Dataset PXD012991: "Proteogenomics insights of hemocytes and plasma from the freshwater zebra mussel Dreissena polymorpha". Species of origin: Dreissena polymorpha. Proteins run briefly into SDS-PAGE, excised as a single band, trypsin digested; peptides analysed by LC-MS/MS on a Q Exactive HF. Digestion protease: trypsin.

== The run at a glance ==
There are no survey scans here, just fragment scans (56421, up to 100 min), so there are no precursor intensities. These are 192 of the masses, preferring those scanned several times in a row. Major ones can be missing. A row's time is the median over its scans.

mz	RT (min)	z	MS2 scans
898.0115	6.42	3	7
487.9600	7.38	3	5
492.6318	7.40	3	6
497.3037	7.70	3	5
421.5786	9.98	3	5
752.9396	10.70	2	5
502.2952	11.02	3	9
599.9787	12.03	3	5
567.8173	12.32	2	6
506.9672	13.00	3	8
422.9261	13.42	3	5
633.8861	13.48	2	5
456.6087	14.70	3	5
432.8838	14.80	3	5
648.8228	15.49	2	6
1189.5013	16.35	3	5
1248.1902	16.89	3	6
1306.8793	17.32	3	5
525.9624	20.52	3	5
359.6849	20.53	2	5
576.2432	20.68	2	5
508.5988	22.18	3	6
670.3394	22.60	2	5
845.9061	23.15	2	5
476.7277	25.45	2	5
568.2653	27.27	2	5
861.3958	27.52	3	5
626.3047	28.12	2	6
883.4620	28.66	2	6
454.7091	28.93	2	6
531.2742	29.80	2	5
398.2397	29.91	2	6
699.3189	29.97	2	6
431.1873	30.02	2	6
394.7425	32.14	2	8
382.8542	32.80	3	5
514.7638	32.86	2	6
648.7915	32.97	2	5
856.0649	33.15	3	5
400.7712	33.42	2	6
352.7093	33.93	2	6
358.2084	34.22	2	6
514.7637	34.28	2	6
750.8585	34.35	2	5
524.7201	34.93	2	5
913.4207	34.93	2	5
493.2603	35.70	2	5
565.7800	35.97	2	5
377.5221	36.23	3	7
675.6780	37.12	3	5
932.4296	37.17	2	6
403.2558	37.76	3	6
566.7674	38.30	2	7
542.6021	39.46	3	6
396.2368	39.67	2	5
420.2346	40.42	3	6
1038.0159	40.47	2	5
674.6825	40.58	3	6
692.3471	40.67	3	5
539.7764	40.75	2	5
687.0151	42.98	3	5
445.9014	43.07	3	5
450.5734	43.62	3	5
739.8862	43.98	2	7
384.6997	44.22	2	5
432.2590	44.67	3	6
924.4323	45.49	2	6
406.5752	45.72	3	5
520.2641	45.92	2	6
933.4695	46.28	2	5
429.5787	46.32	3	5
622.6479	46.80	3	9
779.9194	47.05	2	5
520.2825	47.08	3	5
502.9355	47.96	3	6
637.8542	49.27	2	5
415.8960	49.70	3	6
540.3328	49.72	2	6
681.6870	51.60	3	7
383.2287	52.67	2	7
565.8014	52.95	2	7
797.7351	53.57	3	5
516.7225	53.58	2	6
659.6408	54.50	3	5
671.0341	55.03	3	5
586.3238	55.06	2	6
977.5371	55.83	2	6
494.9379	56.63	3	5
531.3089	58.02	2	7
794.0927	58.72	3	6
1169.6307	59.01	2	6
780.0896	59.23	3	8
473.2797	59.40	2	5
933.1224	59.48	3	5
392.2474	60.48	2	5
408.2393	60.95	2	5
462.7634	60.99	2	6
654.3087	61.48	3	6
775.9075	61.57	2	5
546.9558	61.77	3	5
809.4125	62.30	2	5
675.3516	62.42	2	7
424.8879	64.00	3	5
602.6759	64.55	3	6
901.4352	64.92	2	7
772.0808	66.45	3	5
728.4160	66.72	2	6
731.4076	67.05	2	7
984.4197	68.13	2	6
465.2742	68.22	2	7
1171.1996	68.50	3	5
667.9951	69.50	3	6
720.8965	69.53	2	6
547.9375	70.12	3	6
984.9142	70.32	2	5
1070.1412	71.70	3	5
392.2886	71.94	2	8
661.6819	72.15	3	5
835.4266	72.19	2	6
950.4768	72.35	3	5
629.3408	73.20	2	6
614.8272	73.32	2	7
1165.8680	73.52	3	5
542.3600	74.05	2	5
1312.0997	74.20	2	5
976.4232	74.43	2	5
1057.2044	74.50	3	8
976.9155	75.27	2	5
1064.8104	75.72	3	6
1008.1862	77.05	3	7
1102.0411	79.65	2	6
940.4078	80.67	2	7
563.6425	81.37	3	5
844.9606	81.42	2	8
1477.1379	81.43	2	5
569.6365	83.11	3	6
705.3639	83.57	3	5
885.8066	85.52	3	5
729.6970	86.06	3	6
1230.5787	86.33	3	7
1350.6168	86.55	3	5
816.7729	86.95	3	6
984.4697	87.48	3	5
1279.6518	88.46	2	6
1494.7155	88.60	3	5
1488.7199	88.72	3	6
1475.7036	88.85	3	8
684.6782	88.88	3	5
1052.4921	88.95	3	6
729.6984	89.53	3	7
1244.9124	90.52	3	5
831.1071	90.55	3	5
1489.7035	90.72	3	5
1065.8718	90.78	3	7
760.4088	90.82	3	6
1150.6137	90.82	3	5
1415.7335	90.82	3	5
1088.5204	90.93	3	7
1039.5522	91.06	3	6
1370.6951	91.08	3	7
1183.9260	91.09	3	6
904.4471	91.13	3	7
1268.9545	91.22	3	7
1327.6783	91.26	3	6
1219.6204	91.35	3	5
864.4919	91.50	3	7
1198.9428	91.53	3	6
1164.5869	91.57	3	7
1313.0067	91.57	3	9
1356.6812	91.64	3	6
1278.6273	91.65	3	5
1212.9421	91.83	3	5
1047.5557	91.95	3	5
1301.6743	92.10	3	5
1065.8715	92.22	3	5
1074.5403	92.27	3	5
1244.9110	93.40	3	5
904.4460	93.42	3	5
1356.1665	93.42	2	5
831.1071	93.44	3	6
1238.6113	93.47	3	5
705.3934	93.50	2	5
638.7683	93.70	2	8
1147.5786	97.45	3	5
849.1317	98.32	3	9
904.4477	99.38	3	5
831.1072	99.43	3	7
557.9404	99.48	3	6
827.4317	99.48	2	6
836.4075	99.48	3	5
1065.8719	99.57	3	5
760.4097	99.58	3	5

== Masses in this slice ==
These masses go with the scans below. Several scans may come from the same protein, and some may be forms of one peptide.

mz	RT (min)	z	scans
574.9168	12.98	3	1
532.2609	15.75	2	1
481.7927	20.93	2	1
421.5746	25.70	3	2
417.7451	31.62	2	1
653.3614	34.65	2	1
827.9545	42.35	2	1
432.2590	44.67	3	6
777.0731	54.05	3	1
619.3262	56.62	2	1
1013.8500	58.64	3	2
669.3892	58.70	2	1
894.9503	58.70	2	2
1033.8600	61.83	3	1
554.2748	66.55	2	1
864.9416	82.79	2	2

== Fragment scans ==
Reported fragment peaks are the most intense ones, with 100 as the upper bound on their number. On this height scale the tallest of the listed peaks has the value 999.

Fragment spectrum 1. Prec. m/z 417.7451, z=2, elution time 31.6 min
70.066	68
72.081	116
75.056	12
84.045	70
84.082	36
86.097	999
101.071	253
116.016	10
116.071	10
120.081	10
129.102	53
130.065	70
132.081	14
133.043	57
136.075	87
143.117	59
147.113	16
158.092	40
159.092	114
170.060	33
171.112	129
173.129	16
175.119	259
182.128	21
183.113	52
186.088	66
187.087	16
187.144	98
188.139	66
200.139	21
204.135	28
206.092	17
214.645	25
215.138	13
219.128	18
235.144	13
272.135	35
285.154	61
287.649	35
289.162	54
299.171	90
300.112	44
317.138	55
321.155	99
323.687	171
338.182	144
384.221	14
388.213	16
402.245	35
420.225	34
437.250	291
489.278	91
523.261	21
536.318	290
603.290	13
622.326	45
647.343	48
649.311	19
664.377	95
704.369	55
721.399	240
Fragment matches: 86.10 (immonium L/I) | 437.25 (y(3)+) | 536.32 (y(4)+) | 175.12 (y(1)+) | 101.07 (immonium Q) | 721.40 (y(6)+) | 338.18 (y(2)+) | 171.11 (b(2)+) | 72.08 (immonium V) | 321.16 (y(2)-NH3+) | 664.38 (y(5)+) | 299.17 (b(3)+) | 136.08 (immonium Y) | 84.05 (immonium Q-NH3) | 186.09 (internal GQ) | 285.15 (internal GQV) | 143.12 (a(2)+) | 704.37 (y(6)-NH3+) | 158.09 (y(1)-NH3+) | 420.23 (y(3)-NH3+) | 384.22 (internal GQVV)
Peptide: LGQVVYR (prob. 0.99)
From: 60S ribosomal protein L7a (DPMN_156138, A0A9D4J7A4)

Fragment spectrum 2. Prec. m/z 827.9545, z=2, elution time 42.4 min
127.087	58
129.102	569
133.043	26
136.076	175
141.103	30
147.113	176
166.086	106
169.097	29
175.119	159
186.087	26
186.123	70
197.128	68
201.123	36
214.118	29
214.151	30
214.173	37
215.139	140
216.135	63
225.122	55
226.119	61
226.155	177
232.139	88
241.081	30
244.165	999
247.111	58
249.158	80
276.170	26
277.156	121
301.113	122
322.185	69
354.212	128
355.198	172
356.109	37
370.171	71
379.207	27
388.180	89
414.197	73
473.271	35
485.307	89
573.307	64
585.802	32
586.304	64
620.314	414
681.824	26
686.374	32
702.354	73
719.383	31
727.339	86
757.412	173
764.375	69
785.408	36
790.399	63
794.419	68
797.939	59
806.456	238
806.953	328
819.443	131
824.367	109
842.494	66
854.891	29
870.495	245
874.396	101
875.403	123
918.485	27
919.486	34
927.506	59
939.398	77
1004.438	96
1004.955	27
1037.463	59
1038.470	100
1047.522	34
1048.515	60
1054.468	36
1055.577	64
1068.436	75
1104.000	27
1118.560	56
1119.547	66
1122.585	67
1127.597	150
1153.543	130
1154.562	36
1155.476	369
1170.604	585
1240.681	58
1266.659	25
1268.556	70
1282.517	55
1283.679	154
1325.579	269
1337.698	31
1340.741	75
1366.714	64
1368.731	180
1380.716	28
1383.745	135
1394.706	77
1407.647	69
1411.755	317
Fragment matches: 244.17 (y(2)+) | 1170.60 (b(10)+) | 129.10 (y(1)-H2O+) | 1411.76 (b(12)+) | 870.50 (b(7)+) | 226.16 (y(2)-H2O+) | 147.11 (y(1)+) | 757.41 (b(6)+) | 355.20 (y(3)-NH3+) | 1283.68 (b(11)+) | 1383.75 (y(12)-H2O+) | 819.44 (parent-NH3++) | 354.21 (y(3)-H2O+) | 301.11 (internal GQD) | 485.31 (y(4)+) | 1394.71 (b(12)-NH3+) | 414.20 (internal IGQD) | 842.49 (a(7)+) | 1055.58 (b(9)+) | 927.51 (b(8)+) | 785.41 (y(7)+) | 585.80 (b(10)++) | 686.37 (b(5)+) | 1266.66 (b(11)-NH3+)
Peptide: RPK[Carbamyl]NFAIGQDIQPK (prob. 0.90)
From: 60S ribosomal protein L7a (DPMN_156138, A0A9D4J7A4)

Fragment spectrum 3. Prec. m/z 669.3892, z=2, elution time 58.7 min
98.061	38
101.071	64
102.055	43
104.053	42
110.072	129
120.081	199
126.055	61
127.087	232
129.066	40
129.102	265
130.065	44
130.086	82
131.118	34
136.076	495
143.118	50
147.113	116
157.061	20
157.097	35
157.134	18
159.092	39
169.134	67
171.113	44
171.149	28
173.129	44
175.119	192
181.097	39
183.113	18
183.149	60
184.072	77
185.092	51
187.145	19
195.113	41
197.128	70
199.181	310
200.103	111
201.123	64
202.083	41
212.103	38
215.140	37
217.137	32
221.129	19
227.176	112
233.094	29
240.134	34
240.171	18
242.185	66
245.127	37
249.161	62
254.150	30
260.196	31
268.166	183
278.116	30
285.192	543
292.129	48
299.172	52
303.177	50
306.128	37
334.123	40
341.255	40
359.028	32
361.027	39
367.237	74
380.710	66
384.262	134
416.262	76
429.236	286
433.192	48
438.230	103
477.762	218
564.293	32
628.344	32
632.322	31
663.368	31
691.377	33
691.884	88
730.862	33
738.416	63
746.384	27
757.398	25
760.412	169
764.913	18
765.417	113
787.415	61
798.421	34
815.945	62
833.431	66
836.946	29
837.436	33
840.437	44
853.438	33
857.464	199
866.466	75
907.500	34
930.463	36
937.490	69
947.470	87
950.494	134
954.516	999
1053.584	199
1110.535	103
Fragment matches: 954.52 (y(8)+) | 285.19 (b(2)+) | 429.24 (y(7)++) | 477.76 (y(8)++) | 120.08 (immonium F) | 1053.58 (y(9)+) | 857.46 (y(7)+) | 175.12 (y(1)+) | 268.17 (b(2)-NH3+) | 760.41 (y(6)+) | 384.26 (b(3)+) | 367.24 (b(3)-NH3+) | 197.13 (internal VP) | 937.49 (y(8)-NH3+) | 169.13 (internal VP-CO) | 380.71 (y(6)++) | 101.07 (immonium Q) | 840.44 (y(7)-NH3+) | 195.11 (internal PP) | 564.29 (y(4)+)
Peptide: LK[Carbamyl]VPPPVNQFR (prob. 0.80); else [Carbamyl]-LKVPPPVNQFR (prob. 0.10)
The site of the modification is ambiguous.
From: 60S ribosomal protein L7a (DPMN_156138, A0A9D4J7A4)

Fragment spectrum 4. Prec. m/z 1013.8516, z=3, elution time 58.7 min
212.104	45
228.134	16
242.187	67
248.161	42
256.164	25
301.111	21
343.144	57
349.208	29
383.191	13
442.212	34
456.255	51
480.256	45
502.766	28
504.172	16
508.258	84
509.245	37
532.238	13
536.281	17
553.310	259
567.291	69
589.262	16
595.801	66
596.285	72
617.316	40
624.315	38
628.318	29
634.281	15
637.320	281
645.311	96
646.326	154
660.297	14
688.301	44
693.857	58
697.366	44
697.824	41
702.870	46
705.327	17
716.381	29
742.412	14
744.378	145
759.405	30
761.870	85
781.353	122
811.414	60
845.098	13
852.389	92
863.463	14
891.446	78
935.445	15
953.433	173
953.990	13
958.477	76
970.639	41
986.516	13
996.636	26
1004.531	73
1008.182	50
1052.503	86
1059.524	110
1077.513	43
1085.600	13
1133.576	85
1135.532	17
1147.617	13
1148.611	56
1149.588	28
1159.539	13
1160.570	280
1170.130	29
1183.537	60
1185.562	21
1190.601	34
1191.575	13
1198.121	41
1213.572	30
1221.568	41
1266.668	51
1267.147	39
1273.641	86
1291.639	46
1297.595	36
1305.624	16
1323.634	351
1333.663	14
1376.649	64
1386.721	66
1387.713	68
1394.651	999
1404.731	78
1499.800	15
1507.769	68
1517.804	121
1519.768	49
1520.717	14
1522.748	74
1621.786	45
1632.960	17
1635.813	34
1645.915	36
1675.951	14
Fragment matches: 1394.65 (y(13)+) | 637.32 (b(12)-H2O++) | 953.43 (y(9)+) | 646.33 (b(12)++) | 744.38 (b(7)+) | 1517.80 (b(14)+) | 645.31 (b(6)+) | 852.39 (y(8)+) | 1052.50 (y(10)+) | 1273.64 (b(12)-H2O+) | 761.87 (y(14)++) | 1133.58 (b(10)+) | 508.26 (b(5)+) | 1404.73 (b(13)+) | 891.45 (b(8)+) | 1522.75 (y(14)+) | 1004.53 (b(9)+) | 567.29 (b(10)++) | 1387.71 (b(13)-H2O+ iso1) | 242.19 (internal LK) | 1386.72 (b(13)-H2O+) | 595.80 (b(11)++) | 1376.65 (y(13)-H2O+) | 1183.54 (y(11)+) | 693.86 (b(13)-H2O++) | 343.14 (internal PNM) | 1148.61 (y(21)++) | 1266.67 (y(23)++) | 1008.18 (parent-NH3+++) | 702.87 (b(13)++) | 1291.64 (b(12)+) | 480.26 (a(5)+) | 212.10 (internal PN) | 697.82 (y(13)++) | 1198.12 (y(22)++) | 617.32 (a(6)+) | 1297.60 (y(12)+) | 1645.92 (b(15)+) | 442.21 (internal PNMV) | 1190.60 (b(11)+) | 1635.81 (y(15)+) | 759.41 (b(14)++) | 716.38 (a(7)+) | 502.77 (b(9)++) | 256.16 (b(3)+) | 935.45 (y(9)-H2O+) | 1499.80 (b(14)-H2O+) | 863.46 (b(16)-NH3++) | 953.99 (y(18)++) | 986.52 (b(9)-H2O+) | 383.19 (y(7)++)
Peptide: ALADHHVFLEGTLLKPNMVTSGQSCSRK (prob. 0.99)
From: Fructose-bisphosphate aldolase (DPMN_014595, A0A9D4N9G8)

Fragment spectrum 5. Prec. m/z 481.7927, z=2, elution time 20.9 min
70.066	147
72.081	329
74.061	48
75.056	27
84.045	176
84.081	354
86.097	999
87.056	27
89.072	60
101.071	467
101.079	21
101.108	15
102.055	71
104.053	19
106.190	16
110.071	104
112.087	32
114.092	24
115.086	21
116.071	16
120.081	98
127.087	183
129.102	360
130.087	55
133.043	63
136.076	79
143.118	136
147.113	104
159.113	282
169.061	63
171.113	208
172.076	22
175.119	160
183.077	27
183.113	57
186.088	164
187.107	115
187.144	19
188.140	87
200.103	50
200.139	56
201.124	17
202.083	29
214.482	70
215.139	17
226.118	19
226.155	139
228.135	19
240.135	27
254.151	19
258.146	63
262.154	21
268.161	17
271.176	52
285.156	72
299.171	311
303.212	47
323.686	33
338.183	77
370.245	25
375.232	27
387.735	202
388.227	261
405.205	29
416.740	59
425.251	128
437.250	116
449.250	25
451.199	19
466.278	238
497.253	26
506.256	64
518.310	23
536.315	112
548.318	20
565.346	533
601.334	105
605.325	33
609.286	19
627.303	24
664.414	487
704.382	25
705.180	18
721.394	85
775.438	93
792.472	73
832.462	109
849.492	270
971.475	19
Against scan 1, the neutral mass is about 128.10 Da heavier. Shared peaks include scan 1's b(2)+ and b(3)+. Moved by the same mass: scan 1's y(1)+ to 303.21 (y(2)+ here), y(2)+ to 466.28 (y(3)+ here), y(3)+ to 565.35 (y(4)+ here), y(4)+ to 664.41 (y(5)+ here), y(5)+ to 792.47 (y(6)+ here).
Fragment matches: 86.10 (immonium L/I) | 565.35 (y(4)+) | 664.41 (y(5)+) | 101.07 (immonium Q) | 129.10 (y(1)-H2O+) | 84.08 (immonium K-NH3) | 72.08 (immonium V) | 299.17 (b(3)+) | 849.49 (y(7)+) | 388.23 (y(6)-NH3++) | 466.28 (y(3)+) | 171.11 (b(2)+) | 84.05 (immonium Q-NH3) | 186.09 (internal GQ) | 143.12 (a(2)+) | 425.25 (y(7)++) | 832.46 (y(7)-NH3+) | 147.11 (y(1)+) | 775.44 (y(6)-NH3+) | 136.08 (immonium Y) | 792.47 (y(6)+) | 285.16 (internal GQV) | 416.74 (y(7)-NH3++) | 200.14 (internal QV-CO) | 130.09 (y(1)-NH3+) | 271.18 (a(3)+) | 303.21 (y(2)+) | 112.09 (immonium R-NH3) | 449.25 (y(3)-NH3+) | 518.31 (internal VVYR) | 548.32 (y(4)-NH3+) | 228.14 (internal QV) | 101.11 (immonium K)
Peptide: LGQVVYRK (prob. 0.99)
From: 60S ribosomal protein L7a (DPMN_156138, A0A9D4J7A4)

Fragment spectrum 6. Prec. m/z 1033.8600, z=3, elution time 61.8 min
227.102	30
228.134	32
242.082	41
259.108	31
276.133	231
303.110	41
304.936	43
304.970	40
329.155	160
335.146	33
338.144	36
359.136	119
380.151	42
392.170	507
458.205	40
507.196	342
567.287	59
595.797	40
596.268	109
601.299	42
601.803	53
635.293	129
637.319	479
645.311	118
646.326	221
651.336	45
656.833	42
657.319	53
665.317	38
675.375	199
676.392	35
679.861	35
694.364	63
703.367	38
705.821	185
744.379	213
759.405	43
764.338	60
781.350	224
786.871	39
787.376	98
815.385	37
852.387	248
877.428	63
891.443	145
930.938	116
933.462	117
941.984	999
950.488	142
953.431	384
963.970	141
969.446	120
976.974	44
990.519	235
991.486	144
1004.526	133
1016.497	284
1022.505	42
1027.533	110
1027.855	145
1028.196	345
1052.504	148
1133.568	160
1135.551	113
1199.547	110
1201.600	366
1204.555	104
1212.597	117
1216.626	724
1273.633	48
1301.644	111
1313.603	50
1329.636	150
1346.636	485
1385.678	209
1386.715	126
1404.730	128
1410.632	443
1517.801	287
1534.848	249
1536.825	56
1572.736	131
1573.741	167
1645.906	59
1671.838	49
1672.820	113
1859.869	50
Fragment matches: 1517.80 (b(14)+) | 646.33 (b(12)++) | 744.38 (b(7)+) | 1133.57 (b(10)+) | 891.44 (b(8)+) | 1004.53 (b(9)+) | 1404.73 (b(13)+) | 1386.72 (b(13)-H2O+) | 645.31 (b(6)+) | 567.29 (b(10)++) | 1645.91 (b(15)+) | 1273.63 (b(12)-H2O+) | 759.41 (b(14)++) | 595.80 (b(11)++)
Peptide: ALADHHVFLEGTLLKPN[Deamidated]MVTSGQSC[Carbamidomethyl]SRK isolated at M+2 (prob. 0.50); else ALADHHVFLEGTLLKPNMVTSGQ[Deamidated]SC[Carbamidomethyl]SRK isolated at M+2 (prob. 0.15); else ALADHHVFLEGTLLKPNMVTSGQSC[Carbamidomethyl]SRK isolated at M+3 (prob. 0.15)
The 1 Da shift has two readings: isotope or deamidation.
From: Fructose-bisphosphate aldolase (DPMN_014595, A0A9D4N9G8), if the peptide is right

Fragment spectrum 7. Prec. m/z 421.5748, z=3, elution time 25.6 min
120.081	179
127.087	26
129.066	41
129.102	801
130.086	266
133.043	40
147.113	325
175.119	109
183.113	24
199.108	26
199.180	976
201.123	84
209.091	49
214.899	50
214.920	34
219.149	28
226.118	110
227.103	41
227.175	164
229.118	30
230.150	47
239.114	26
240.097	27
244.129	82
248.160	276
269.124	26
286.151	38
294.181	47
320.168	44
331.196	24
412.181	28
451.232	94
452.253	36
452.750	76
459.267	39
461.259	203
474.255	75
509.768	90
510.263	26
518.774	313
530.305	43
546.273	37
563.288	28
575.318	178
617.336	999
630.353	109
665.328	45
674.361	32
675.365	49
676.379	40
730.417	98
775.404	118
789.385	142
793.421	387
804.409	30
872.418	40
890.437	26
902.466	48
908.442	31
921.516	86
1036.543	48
Fragment matches: 199.18 (a(2)+) | 129.10 (y(1)-H2O+) | 793.42 (y(6)+) | 147.11 (y(1)+) | 518.77 (y(8)++) | 248.16 (y(2)+) | 130.09 (y(1)-NH3+) | 461.26 (y(7)++) | 575.32 (y(9)++) | 227.18 (b(2)+) | 775.40 (y(6)-H2O+) | 630.35 (y(5)+) | 509.77 (y(8)-H2O++) | 921.52 (y(7)+) | 244.13 (internal DK) | 452.75 (y(7)-NH3++) | 474.26 (y(4)+) | 209.09 (internal PE-H2O) | 1036.54 (y(8)+) | 230.15 (y(2)-H2O+) | 227.10 (internal PE) | 452.25 (y(7)-H2O++) | 229.12 (y(4)-NH3++) | 199.11 (internal PE-CO) | 510.26 (y(8)-NH3++)
Peptide: LLDKYRPETK (prob. 0.99)
From: 60S ribosomal protein L7a (DPMN_156138, A0A9D4J7A4)

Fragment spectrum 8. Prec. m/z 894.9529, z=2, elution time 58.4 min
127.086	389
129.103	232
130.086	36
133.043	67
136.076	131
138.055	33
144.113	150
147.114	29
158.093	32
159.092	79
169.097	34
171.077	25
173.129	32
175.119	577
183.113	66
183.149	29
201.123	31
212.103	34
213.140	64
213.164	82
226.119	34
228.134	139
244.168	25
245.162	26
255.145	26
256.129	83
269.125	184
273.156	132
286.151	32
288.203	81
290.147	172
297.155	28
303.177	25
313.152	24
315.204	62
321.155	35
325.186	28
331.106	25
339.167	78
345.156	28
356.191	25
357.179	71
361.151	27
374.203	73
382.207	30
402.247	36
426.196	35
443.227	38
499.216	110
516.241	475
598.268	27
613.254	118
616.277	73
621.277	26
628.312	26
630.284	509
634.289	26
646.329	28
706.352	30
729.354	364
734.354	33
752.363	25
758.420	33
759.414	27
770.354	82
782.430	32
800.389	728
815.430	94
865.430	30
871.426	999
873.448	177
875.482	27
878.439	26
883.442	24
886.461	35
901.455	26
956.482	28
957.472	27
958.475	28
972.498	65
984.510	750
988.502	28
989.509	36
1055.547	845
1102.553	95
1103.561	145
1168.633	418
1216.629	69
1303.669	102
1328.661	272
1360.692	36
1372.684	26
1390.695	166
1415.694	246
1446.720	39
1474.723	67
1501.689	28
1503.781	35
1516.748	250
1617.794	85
Fragment matches: 871.43 (y(8)+) | 1055.55 (y(10)+) | 984.51 (y(9)+) | 800.39 (y(7)+) | 175.12 (y(1)+) | 630.28 (y(5)+) | 516.24 (y(4)+) | 1168.63 (y(11)+) | 729.35 (y(6)+) | 1328.66 (y(12)+) | 1516.75 (y(14)+) | 1415.69 (y(13)+) | 290.15 (y(2)+) | 144.11 (a(1)+) | 273.16 (b(2)+) | 613.25 (y(5)-NH3+) | 499.22 (y(4)-NH3+) | 1617.79 (y(15)+) | 256.13 (b(2)-NH3+) | 374.20 (b(3)+) | 357.18 (b(3)-NH3+) | 133.04 (immonium C(cam)) | 443.23 (b(4)-H2O+) | 989.51 (b(9)+) | 212.10 (internal NP) | 734.35 (b(6)+) | 158.09 (y(1)-NH3+) | 382.21 (internal AVNP) | 706.35 (a(6)+) | 345.16 (internal C[Carbamidomethyl]LA) | 245.16 (a(2)+) | 255.15 (b(2)-H2O+) | 356.19 (b(3)-H2O+)
Peptide: K[Carbamyl]TTSC[Carbamidomethyl]LALAAVNPEDR (prob. 0.70); else [Carbamyl]-KTTSC[Carbamidomethyl]LALAAVNPEDR (prob. 0.20)
The site of the modification is ambiguous.
From: 60S ribosomal protein L7a (DPMN_156138, A0A9D4J7A4)

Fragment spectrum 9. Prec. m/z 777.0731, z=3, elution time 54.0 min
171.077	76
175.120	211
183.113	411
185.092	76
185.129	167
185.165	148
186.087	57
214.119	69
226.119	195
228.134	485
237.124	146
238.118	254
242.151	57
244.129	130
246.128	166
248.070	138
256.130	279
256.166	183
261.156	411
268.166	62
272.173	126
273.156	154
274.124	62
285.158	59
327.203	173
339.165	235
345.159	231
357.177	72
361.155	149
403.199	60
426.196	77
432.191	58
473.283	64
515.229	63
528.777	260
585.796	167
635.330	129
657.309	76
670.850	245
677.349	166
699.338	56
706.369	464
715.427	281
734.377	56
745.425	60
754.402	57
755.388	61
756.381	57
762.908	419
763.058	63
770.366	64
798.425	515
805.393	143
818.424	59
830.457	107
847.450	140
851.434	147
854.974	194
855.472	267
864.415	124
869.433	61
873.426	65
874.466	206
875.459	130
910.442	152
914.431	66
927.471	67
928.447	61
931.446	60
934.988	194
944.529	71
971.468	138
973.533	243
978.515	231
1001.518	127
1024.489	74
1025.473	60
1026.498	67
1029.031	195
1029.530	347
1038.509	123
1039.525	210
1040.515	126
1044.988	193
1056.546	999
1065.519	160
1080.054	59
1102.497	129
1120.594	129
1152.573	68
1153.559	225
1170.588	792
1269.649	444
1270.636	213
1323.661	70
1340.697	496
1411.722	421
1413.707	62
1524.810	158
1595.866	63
Fragment matches: 1056.55 (y(9)+) | 1170.59 (y(10)+) | 798.43 (y(15)++) | 1340.70 (y(12)+) | 228.13 (internal LN) | 706.37 (y(13)++) | 1269.65 (y(11)+) | 1411.72 (y(13)+) | 762.91 (y(14)++) | 261.16 (y(2)+) | 1029.53 (y(19)++ iso1) | 715.43 (y(6)+) | 256.13 (b(2)-NH3+) | 855.47 (y(16)++ iso1) | 528.78 (y(9)++) | 670.85 (y(12)++) | 345.16 (internal C[Carbamidomethyl]LA) | 978.52 (y(18)++) | 1153.56 (y(10)-NH3+) | 1039.53 (y(9)-NH3+) | 1029.03 (y(19)++) | 854.97 (y(16)++) | 934.99 (y(17)++) | 256.17 (internal ALA) | 327.20 (internal ALAA) | 585.80 (y(10)++) | 185.13 (internal LA) | 677.35 (b(13)-NH3++) | 246.13 (internal C[Carbamidomethyl]L-CO) | 1524.81 (y(14)+) | 273.16 (b(2)+) | 361.16 (internal SC[Carbamidomethyl]L) | 805.39 (b(7)+) | 248.07 (internal SC[Carbamidomethyl]) | 244.13 (y(2)-NH3+) | 635.33 (y(11)++) | 830.46 (y(7)+) | 357.18 (b(3)-NH3+) | 1323.66 (y(12)-NH3+) | 214.12 (internal VN) | 1152.57 (y(10)-H2O+) | 1026.50 (b(19)-NH3++) | 1595.87 (y(15)+) | 274.12 (internal C[Carbamidomethyl]L) | 403.20 (b(7)++) | 285.16 (internal AVN) | 432.19 (internal SC[Carbamidomethyl]LA) | 186.09 (internal NA) | 754.40 (y(14)-NH3++) | 242.15 (internal AAV)
Peptide: K[Carbamyl]TTSC[Carbamidomethyl]LALAAVNPEDRNALNK (prob. 0.85)
From: 60S ribosomal protein L7a (DPMN_156138, A0A9D4J7A4)

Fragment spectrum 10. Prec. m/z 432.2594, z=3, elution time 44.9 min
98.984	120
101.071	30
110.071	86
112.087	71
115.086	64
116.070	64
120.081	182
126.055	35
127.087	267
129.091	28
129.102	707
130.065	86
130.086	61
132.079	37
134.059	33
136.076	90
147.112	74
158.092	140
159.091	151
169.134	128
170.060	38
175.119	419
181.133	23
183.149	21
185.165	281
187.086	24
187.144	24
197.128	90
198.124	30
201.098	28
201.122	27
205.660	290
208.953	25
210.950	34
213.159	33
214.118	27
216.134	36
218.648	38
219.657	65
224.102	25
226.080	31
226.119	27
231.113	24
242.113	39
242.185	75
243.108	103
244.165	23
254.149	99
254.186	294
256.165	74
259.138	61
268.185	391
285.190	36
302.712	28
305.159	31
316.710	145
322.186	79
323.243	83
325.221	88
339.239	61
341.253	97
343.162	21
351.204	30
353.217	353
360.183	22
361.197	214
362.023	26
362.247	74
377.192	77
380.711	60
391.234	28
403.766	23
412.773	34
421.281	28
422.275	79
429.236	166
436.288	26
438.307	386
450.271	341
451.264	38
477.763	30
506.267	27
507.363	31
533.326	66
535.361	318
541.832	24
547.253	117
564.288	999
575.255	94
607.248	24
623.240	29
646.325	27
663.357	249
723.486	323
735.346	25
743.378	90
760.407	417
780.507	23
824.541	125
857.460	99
Fragment matches: 564.29 (y(4)+) | 175.12 (y(1)+) | 760.41 (y(6)+) | 268.19 (b(5)++) | 438.31 (b(4)+) | 535.36 (b(5)+) | 663.36 (y(5)+) | 120.08 (immonium F) | 429.24 (y(7)++) | 316.71 (b(6)++) | 158.09 (y(1)-NH3+) | 169.13 (internal VP-CO) | 547.25 (y(4)-NH3+) | 243.11 (internal NQ) | 857.46 (y(7)+) | 341.25 (b(3)+) | 743.38 (y(6)-NH3+) | 197.13 (internal VP) | 325.22 (internal KVP) | 323.24 (b(3)-H2O+) | 422.28 (internal KVPP) | 322.19 (y(2)+) | 242.19 (b(2)+) | 112.09 (immonium R-NH3) | 219.66 (b(4)++) | 380.71 (y(6)++) | 507.36 (a(5)+) | 305.16 (y(2)-NH3+) | 477.76 (y(8)++) | 101.07 (immonium Q) | 421.28 (b(4)-NH3+) | 391.23 (internal VPPP) | 646.33 (y(5)-NH3+) | 214.12 (internal VN)
Peptide: LKVPPPVNQFR (prob. 0.98)
From: 60S ribosomal protein L7a (DPMN_156138, A0A9D4J7A4)

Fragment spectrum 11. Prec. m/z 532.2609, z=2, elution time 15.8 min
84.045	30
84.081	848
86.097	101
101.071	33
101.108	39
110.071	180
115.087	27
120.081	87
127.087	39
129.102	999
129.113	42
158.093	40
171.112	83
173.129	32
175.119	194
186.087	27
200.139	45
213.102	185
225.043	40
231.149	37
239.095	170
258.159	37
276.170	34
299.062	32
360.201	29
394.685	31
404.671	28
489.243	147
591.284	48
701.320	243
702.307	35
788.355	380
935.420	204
Fragment matches: 84.08 (immonium K-NH3) | 788.36 (y(7)+) | 701.32 (y(6)+) | 935.42 (y(8)+) | 175.12 (y(1)+) | 489.24 (y(4)+) | 120.08 (immonium F) | 129.11 (immonium R) | 158.09 (y(1)-NH3+) | 101.11 (a(1)+) | 258.16 (b(2)-H2O+) | 276.17 (b(2)+) | 394.69 (y(7)++) | 84.05 (immonium E-H2O) | 360.20 (y(3)+)
Peptide: KFSPDENAR (prob. 0.99)
From: Fructose-bisphosphate aldolase (DPMN_014595, A0A9D4N9G8)

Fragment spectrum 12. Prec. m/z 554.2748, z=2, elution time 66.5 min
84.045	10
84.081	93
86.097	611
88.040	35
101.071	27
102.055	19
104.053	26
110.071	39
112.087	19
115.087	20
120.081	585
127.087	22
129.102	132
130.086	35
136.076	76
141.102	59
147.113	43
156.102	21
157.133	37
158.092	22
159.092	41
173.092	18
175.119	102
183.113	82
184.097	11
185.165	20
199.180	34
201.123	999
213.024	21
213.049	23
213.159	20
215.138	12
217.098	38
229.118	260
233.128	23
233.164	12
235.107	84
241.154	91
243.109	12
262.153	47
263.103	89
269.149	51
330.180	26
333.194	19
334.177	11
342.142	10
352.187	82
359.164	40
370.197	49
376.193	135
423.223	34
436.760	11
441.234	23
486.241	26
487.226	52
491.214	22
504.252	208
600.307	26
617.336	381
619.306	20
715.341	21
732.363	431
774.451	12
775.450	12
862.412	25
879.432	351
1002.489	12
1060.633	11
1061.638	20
Fragment matches: 201.12 (a(2)+) | 86.10 (immonium L/I) | 120.08 (immonium F) | 732.36 (b(6)+) | 617.34 (y(5)+) | 879.43 (y(7)+) | 229.12 (b(2)+) | 504.25 (y(4)+) | 175.12 (y(1)+) | 263.10 (internal FD) | 235.11 (internal FD-CO) | 487.23 (y(4)-NH3+) | 262.15 (y(2)+) | 359.16 (y(3)-NH3+) | 88.04 (a(1)+) | 101.07 (immonium Q) | 600.31 (y(5)-NH3+) | 486.24 (y(4)-H2O+) | 862.41 (y(7)-NH3+) | 491.21 (b(4)+) | 158.09 (y(1)-NH3+) | 112.09 (immonium R-NH3) | 243.11 (internal QN) | 84.05 (immonium Q-NH3)
Peptide: DLFDLQNSR (prob. 0.99)
From: Uncharacterized protein (DPMN_088750, A0A9D4QWS8)

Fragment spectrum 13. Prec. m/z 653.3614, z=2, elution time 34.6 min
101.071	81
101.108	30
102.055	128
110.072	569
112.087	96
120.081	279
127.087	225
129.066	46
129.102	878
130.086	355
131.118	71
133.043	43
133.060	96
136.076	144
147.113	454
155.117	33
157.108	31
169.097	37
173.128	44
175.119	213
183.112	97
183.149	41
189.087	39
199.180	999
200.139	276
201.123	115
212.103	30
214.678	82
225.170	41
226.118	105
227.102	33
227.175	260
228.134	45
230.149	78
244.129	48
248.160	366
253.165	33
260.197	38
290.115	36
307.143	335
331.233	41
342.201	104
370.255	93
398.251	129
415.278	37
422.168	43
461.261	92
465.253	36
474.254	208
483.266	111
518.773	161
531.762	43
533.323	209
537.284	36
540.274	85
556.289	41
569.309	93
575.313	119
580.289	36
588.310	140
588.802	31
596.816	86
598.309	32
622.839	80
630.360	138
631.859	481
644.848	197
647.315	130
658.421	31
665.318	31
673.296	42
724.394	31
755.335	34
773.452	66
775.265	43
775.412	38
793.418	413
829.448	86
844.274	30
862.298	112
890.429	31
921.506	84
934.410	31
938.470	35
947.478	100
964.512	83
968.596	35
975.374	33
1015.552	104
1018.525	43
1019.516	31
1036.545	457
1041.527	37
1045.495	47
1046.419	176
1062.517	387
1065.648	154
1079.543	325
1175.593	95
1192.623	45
Compared with scan 7, this peptide measures about 43.01 Da heavier. Shared peaks include scan 7's b(2)+, y(1)+, y(2)+, y(4)+, y(5)+ and y(6)+. Moved by the same mass, divided by the ion's charge: that scan's y(7)+ to 964.51, y(8)+ to 1079.54, y(8)++ to 540.27, y(9)++ to 596.82.
Fragment matches: 199.18 (a(2)+) | 129.10 (y(1)-H2O+) | 147.11 (y(1)+) | 793.42 (y(6)+) | 1062.52 (y(8)-NH3+) | 248.16 (y(2)+) | 130.09 (y(1)-NH3+) | 1079.54 (y(8)+) | 227.18 (b(2)+) | 474.25 (y(4)+) | 644.85 (parent-NH3++) | 136.08 (immonium Y) | 588.31 (y(9)-NH3++) | 630.36 (y(5)+) | 102.06 (immonium E) | 342.20 (b(3)+) | 947.48 (y(7)-NH3+) | 112.09 (immonium R-NH3) | 1175.59 (y(9)-NH3+) | 596.82 (y(9)++) | 540.27 (y(8)++) | 964.51 (y(7)+) | 230.15 (y(2)-H2O+) | 1192.62 (y(9)+) | 531.76 (y(8)-NH3++) | 775.41 (y(6)-H2O+) | 1041.53 (b(8)-NH3+) | 101.11 (immonium K)
Peptide: LLDK[Carbamyl]YRPETK (prob. 0.75)
From: 60S ribosomal protein L7a (DPMN_156138, A0A9D4J7A4), if the peptide is right

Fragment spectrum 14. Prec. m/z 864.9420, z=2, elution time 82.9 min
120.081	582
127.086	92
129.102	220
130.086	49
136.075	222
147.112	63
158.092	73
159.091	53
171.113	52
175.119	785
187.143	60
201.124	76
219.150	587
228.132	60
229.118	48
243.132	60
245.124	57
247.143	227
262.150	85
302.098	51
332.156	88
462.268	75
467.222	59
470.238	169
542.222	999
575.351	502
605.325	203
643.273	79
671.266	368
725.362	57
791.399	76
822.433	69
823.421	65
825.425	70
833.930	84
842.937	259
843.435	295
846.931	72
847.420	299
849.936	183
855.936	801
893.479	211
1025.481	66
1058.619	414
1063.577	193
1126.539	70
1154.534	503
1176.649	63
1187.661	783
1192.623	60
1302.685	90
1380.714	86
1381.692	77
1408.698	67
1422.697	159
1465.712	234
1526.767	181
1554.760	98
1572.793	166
Fragment matches: none made
Peptide: not identified

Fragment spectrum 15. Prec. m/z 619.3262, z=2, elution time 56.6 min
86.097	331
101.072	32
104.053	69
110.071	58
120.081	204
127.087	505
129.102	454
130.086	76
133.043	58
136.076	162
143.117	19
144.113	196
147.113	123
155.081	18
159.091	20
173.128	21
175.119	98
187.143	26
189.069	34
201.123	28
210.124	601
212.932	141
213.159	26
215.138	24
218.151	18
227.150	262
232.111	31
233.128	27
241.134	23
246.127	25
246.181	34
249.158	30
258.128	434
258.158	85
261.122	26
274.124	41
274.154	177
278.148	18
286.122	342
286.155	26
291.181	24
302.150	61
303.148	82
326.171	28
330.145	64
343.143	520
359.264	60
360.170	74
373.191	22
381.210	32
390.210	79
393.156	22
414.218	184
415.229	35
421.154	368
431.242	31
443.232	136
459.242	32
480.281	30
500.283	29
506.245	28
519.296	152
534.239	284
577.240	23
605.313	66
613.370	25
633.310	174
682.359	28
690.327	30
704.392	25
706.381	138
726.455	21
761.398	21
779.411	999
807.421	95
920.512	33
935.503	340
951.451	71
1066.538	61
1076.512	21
Fragment matches: 779.41 (y(6)+) | 343.14 (b(3)-NH3+) | 129.10 (y(1)-H2O+) | 421.15 (internal PYC[Carbamidomethyl]) | 286.12 (b(2)-NH3+) | 935.50 (y(8)+) | 86.10 (immonium L/I) | 534.24 (internal PYC[Carbamidomethyl]I) | 144.11 (a(1)+) | 633.31 (internal PYC[Carbamidomethyl]IV) | 136.08 (immonium Y) | 519.30 (y(4)+) | 147.11 (y(1)+) | 303.15 (b(2)+) | 390.21 (y(6)++) | 130.09 (y(1)-NH3+) | 360.17 (b(3)+) | 104.05 (immonium M) | 1066.54 (y(9)+) | 359.26 (y(3)+) | 133.04 (immonium C(cam)) | 246.18 (y(2)+) | 459.24 (b(4)+) | 431.24 (a(4)+) | 682.36 (y(5)+) | 373.19 (internal C[Carbamidomethyl]IV)
Peptide: K[Carbamyl]MGVPYC[Carbamidomethyl]IVK (prob. 0.90)
From: 60S ribosomal protein L7a (DPMN_156138, A0A9D4J7A4)

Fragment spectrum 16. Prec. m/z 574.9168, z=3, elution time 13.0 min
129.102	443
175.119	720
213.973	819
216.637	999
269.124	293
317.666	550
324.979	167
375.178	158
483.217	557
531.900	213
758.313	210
Fragment matches: 216.64 (y(3)++) | 175.12 (y(1)+) | 483.22 (y(8)++) | 317.67 (y(5)++) | 269.12 (b(2)-NH3+) | 531.90 (y(13)+++) | 758.31 (b(6)+) | 375.18 (y(6)++)
Peptide: ERPMEDSEDSDTRR (prob. 0.90)
From: Uncharacterized protein (DPMN_088750, A0A9D4QWS8)

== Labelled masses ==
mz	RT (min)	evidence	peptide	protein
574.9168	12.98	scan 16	ERPMEDSEDSDTRR	Uncharacterized protein (A0A9D4QWS8)
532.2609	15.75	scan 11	KFSPDENAR	Fructose-bisphosphate aldolase (A0A9D4N9G8)
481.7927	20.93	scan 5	LGQVVYRK	60S ribosomal protein L7a (A0A9D4J7A4)
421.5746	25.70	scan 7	LLDKYRPETK	60S ribosomal protein L7a (A0A9D4J7A4)
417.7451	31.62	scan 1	LGQVVYR	60S ribosomal protein L7a (A0A9D4J7A4)
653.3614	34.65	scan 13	LLDK[Carbamyl]YRPETK (uncertain)	60S ribosomal protein L7a (A0A9D4J7A4), if the peptide is right
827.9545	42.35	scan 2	RPK[Carbamyl]NFAIGQDIQPK	60S ribosomal protein L7a (A0A9D4J7A4)
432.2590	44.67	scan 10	LKVPPPVNQFR	60S ribosomal protein L7a (A0A9D4J7A4)
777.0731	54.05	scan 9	K[Carbamyl]TTSC[Carbamidomethyl]LALAAVNPEDRNALNK	60S ribosomal protein L7a (A0A9D4J7A4)
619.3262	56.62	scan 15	K[Carbamyl]MGVPYC[Carbamidomethyl]IVK	60S ribosomal protein L7a (A0A9D4J7A4)
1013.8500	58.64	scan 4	ALADHHVFLEGTLLKPNMVTSGQSCSRK	Fructose-bisphosphate aldolase (A0A9D4N9G8)
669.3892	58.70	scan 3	LK[Carbamyl]VPPPVNQFR (site uncertain)	60S ribosomal protein L7a (A0A9D4J7A4)
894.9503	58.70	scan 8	K[Carbamyl]TTSC[Carbamidomethyl]LALAAVNPEDR (site uncertain)	60S ribosomal protein L7a (A0A9D4J7A4)
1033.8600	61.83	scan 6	ALADHHVFLEGTLLKPN[Deamidated]MVTSGQSC[Carbamidomethyl]SRK isolated at M+2 (only a guess)	Fructose-bisphosphate aldolase (A0A9D4N9G8), if the peptide is right
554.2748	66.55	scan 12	DLFDLQNSR	Uncharacterized protein (A0A9D4QWS8)
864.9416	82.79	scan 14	unlabelled	-

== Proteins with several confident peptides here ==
- Scans 1, 2, 3, 5, 7, 8, 9, 10 and 15: 8 peptides of 60S ribosomal protein L7a (DPMN_156138, A0A9D4J7A4). These scans cover residues 35-48, 74-84, 98-107, 176-185 and 190-217 of its 266 residues. Scan 13 may belong here too.
- Scans 4 and 11: 2 peptides of Fructose-bisphosphate aldolase (DPMN_014595, A0A9D4N9G8). These scans cover residues 216-251 of its 365 residues. Scan 6 may belong here too.
- Scans 12 and 16: 2 peptides of Uncharacterized protein (DPMN_088750, A0A9D4QWS8). These scans cover residues 296-318 of its 371 residues.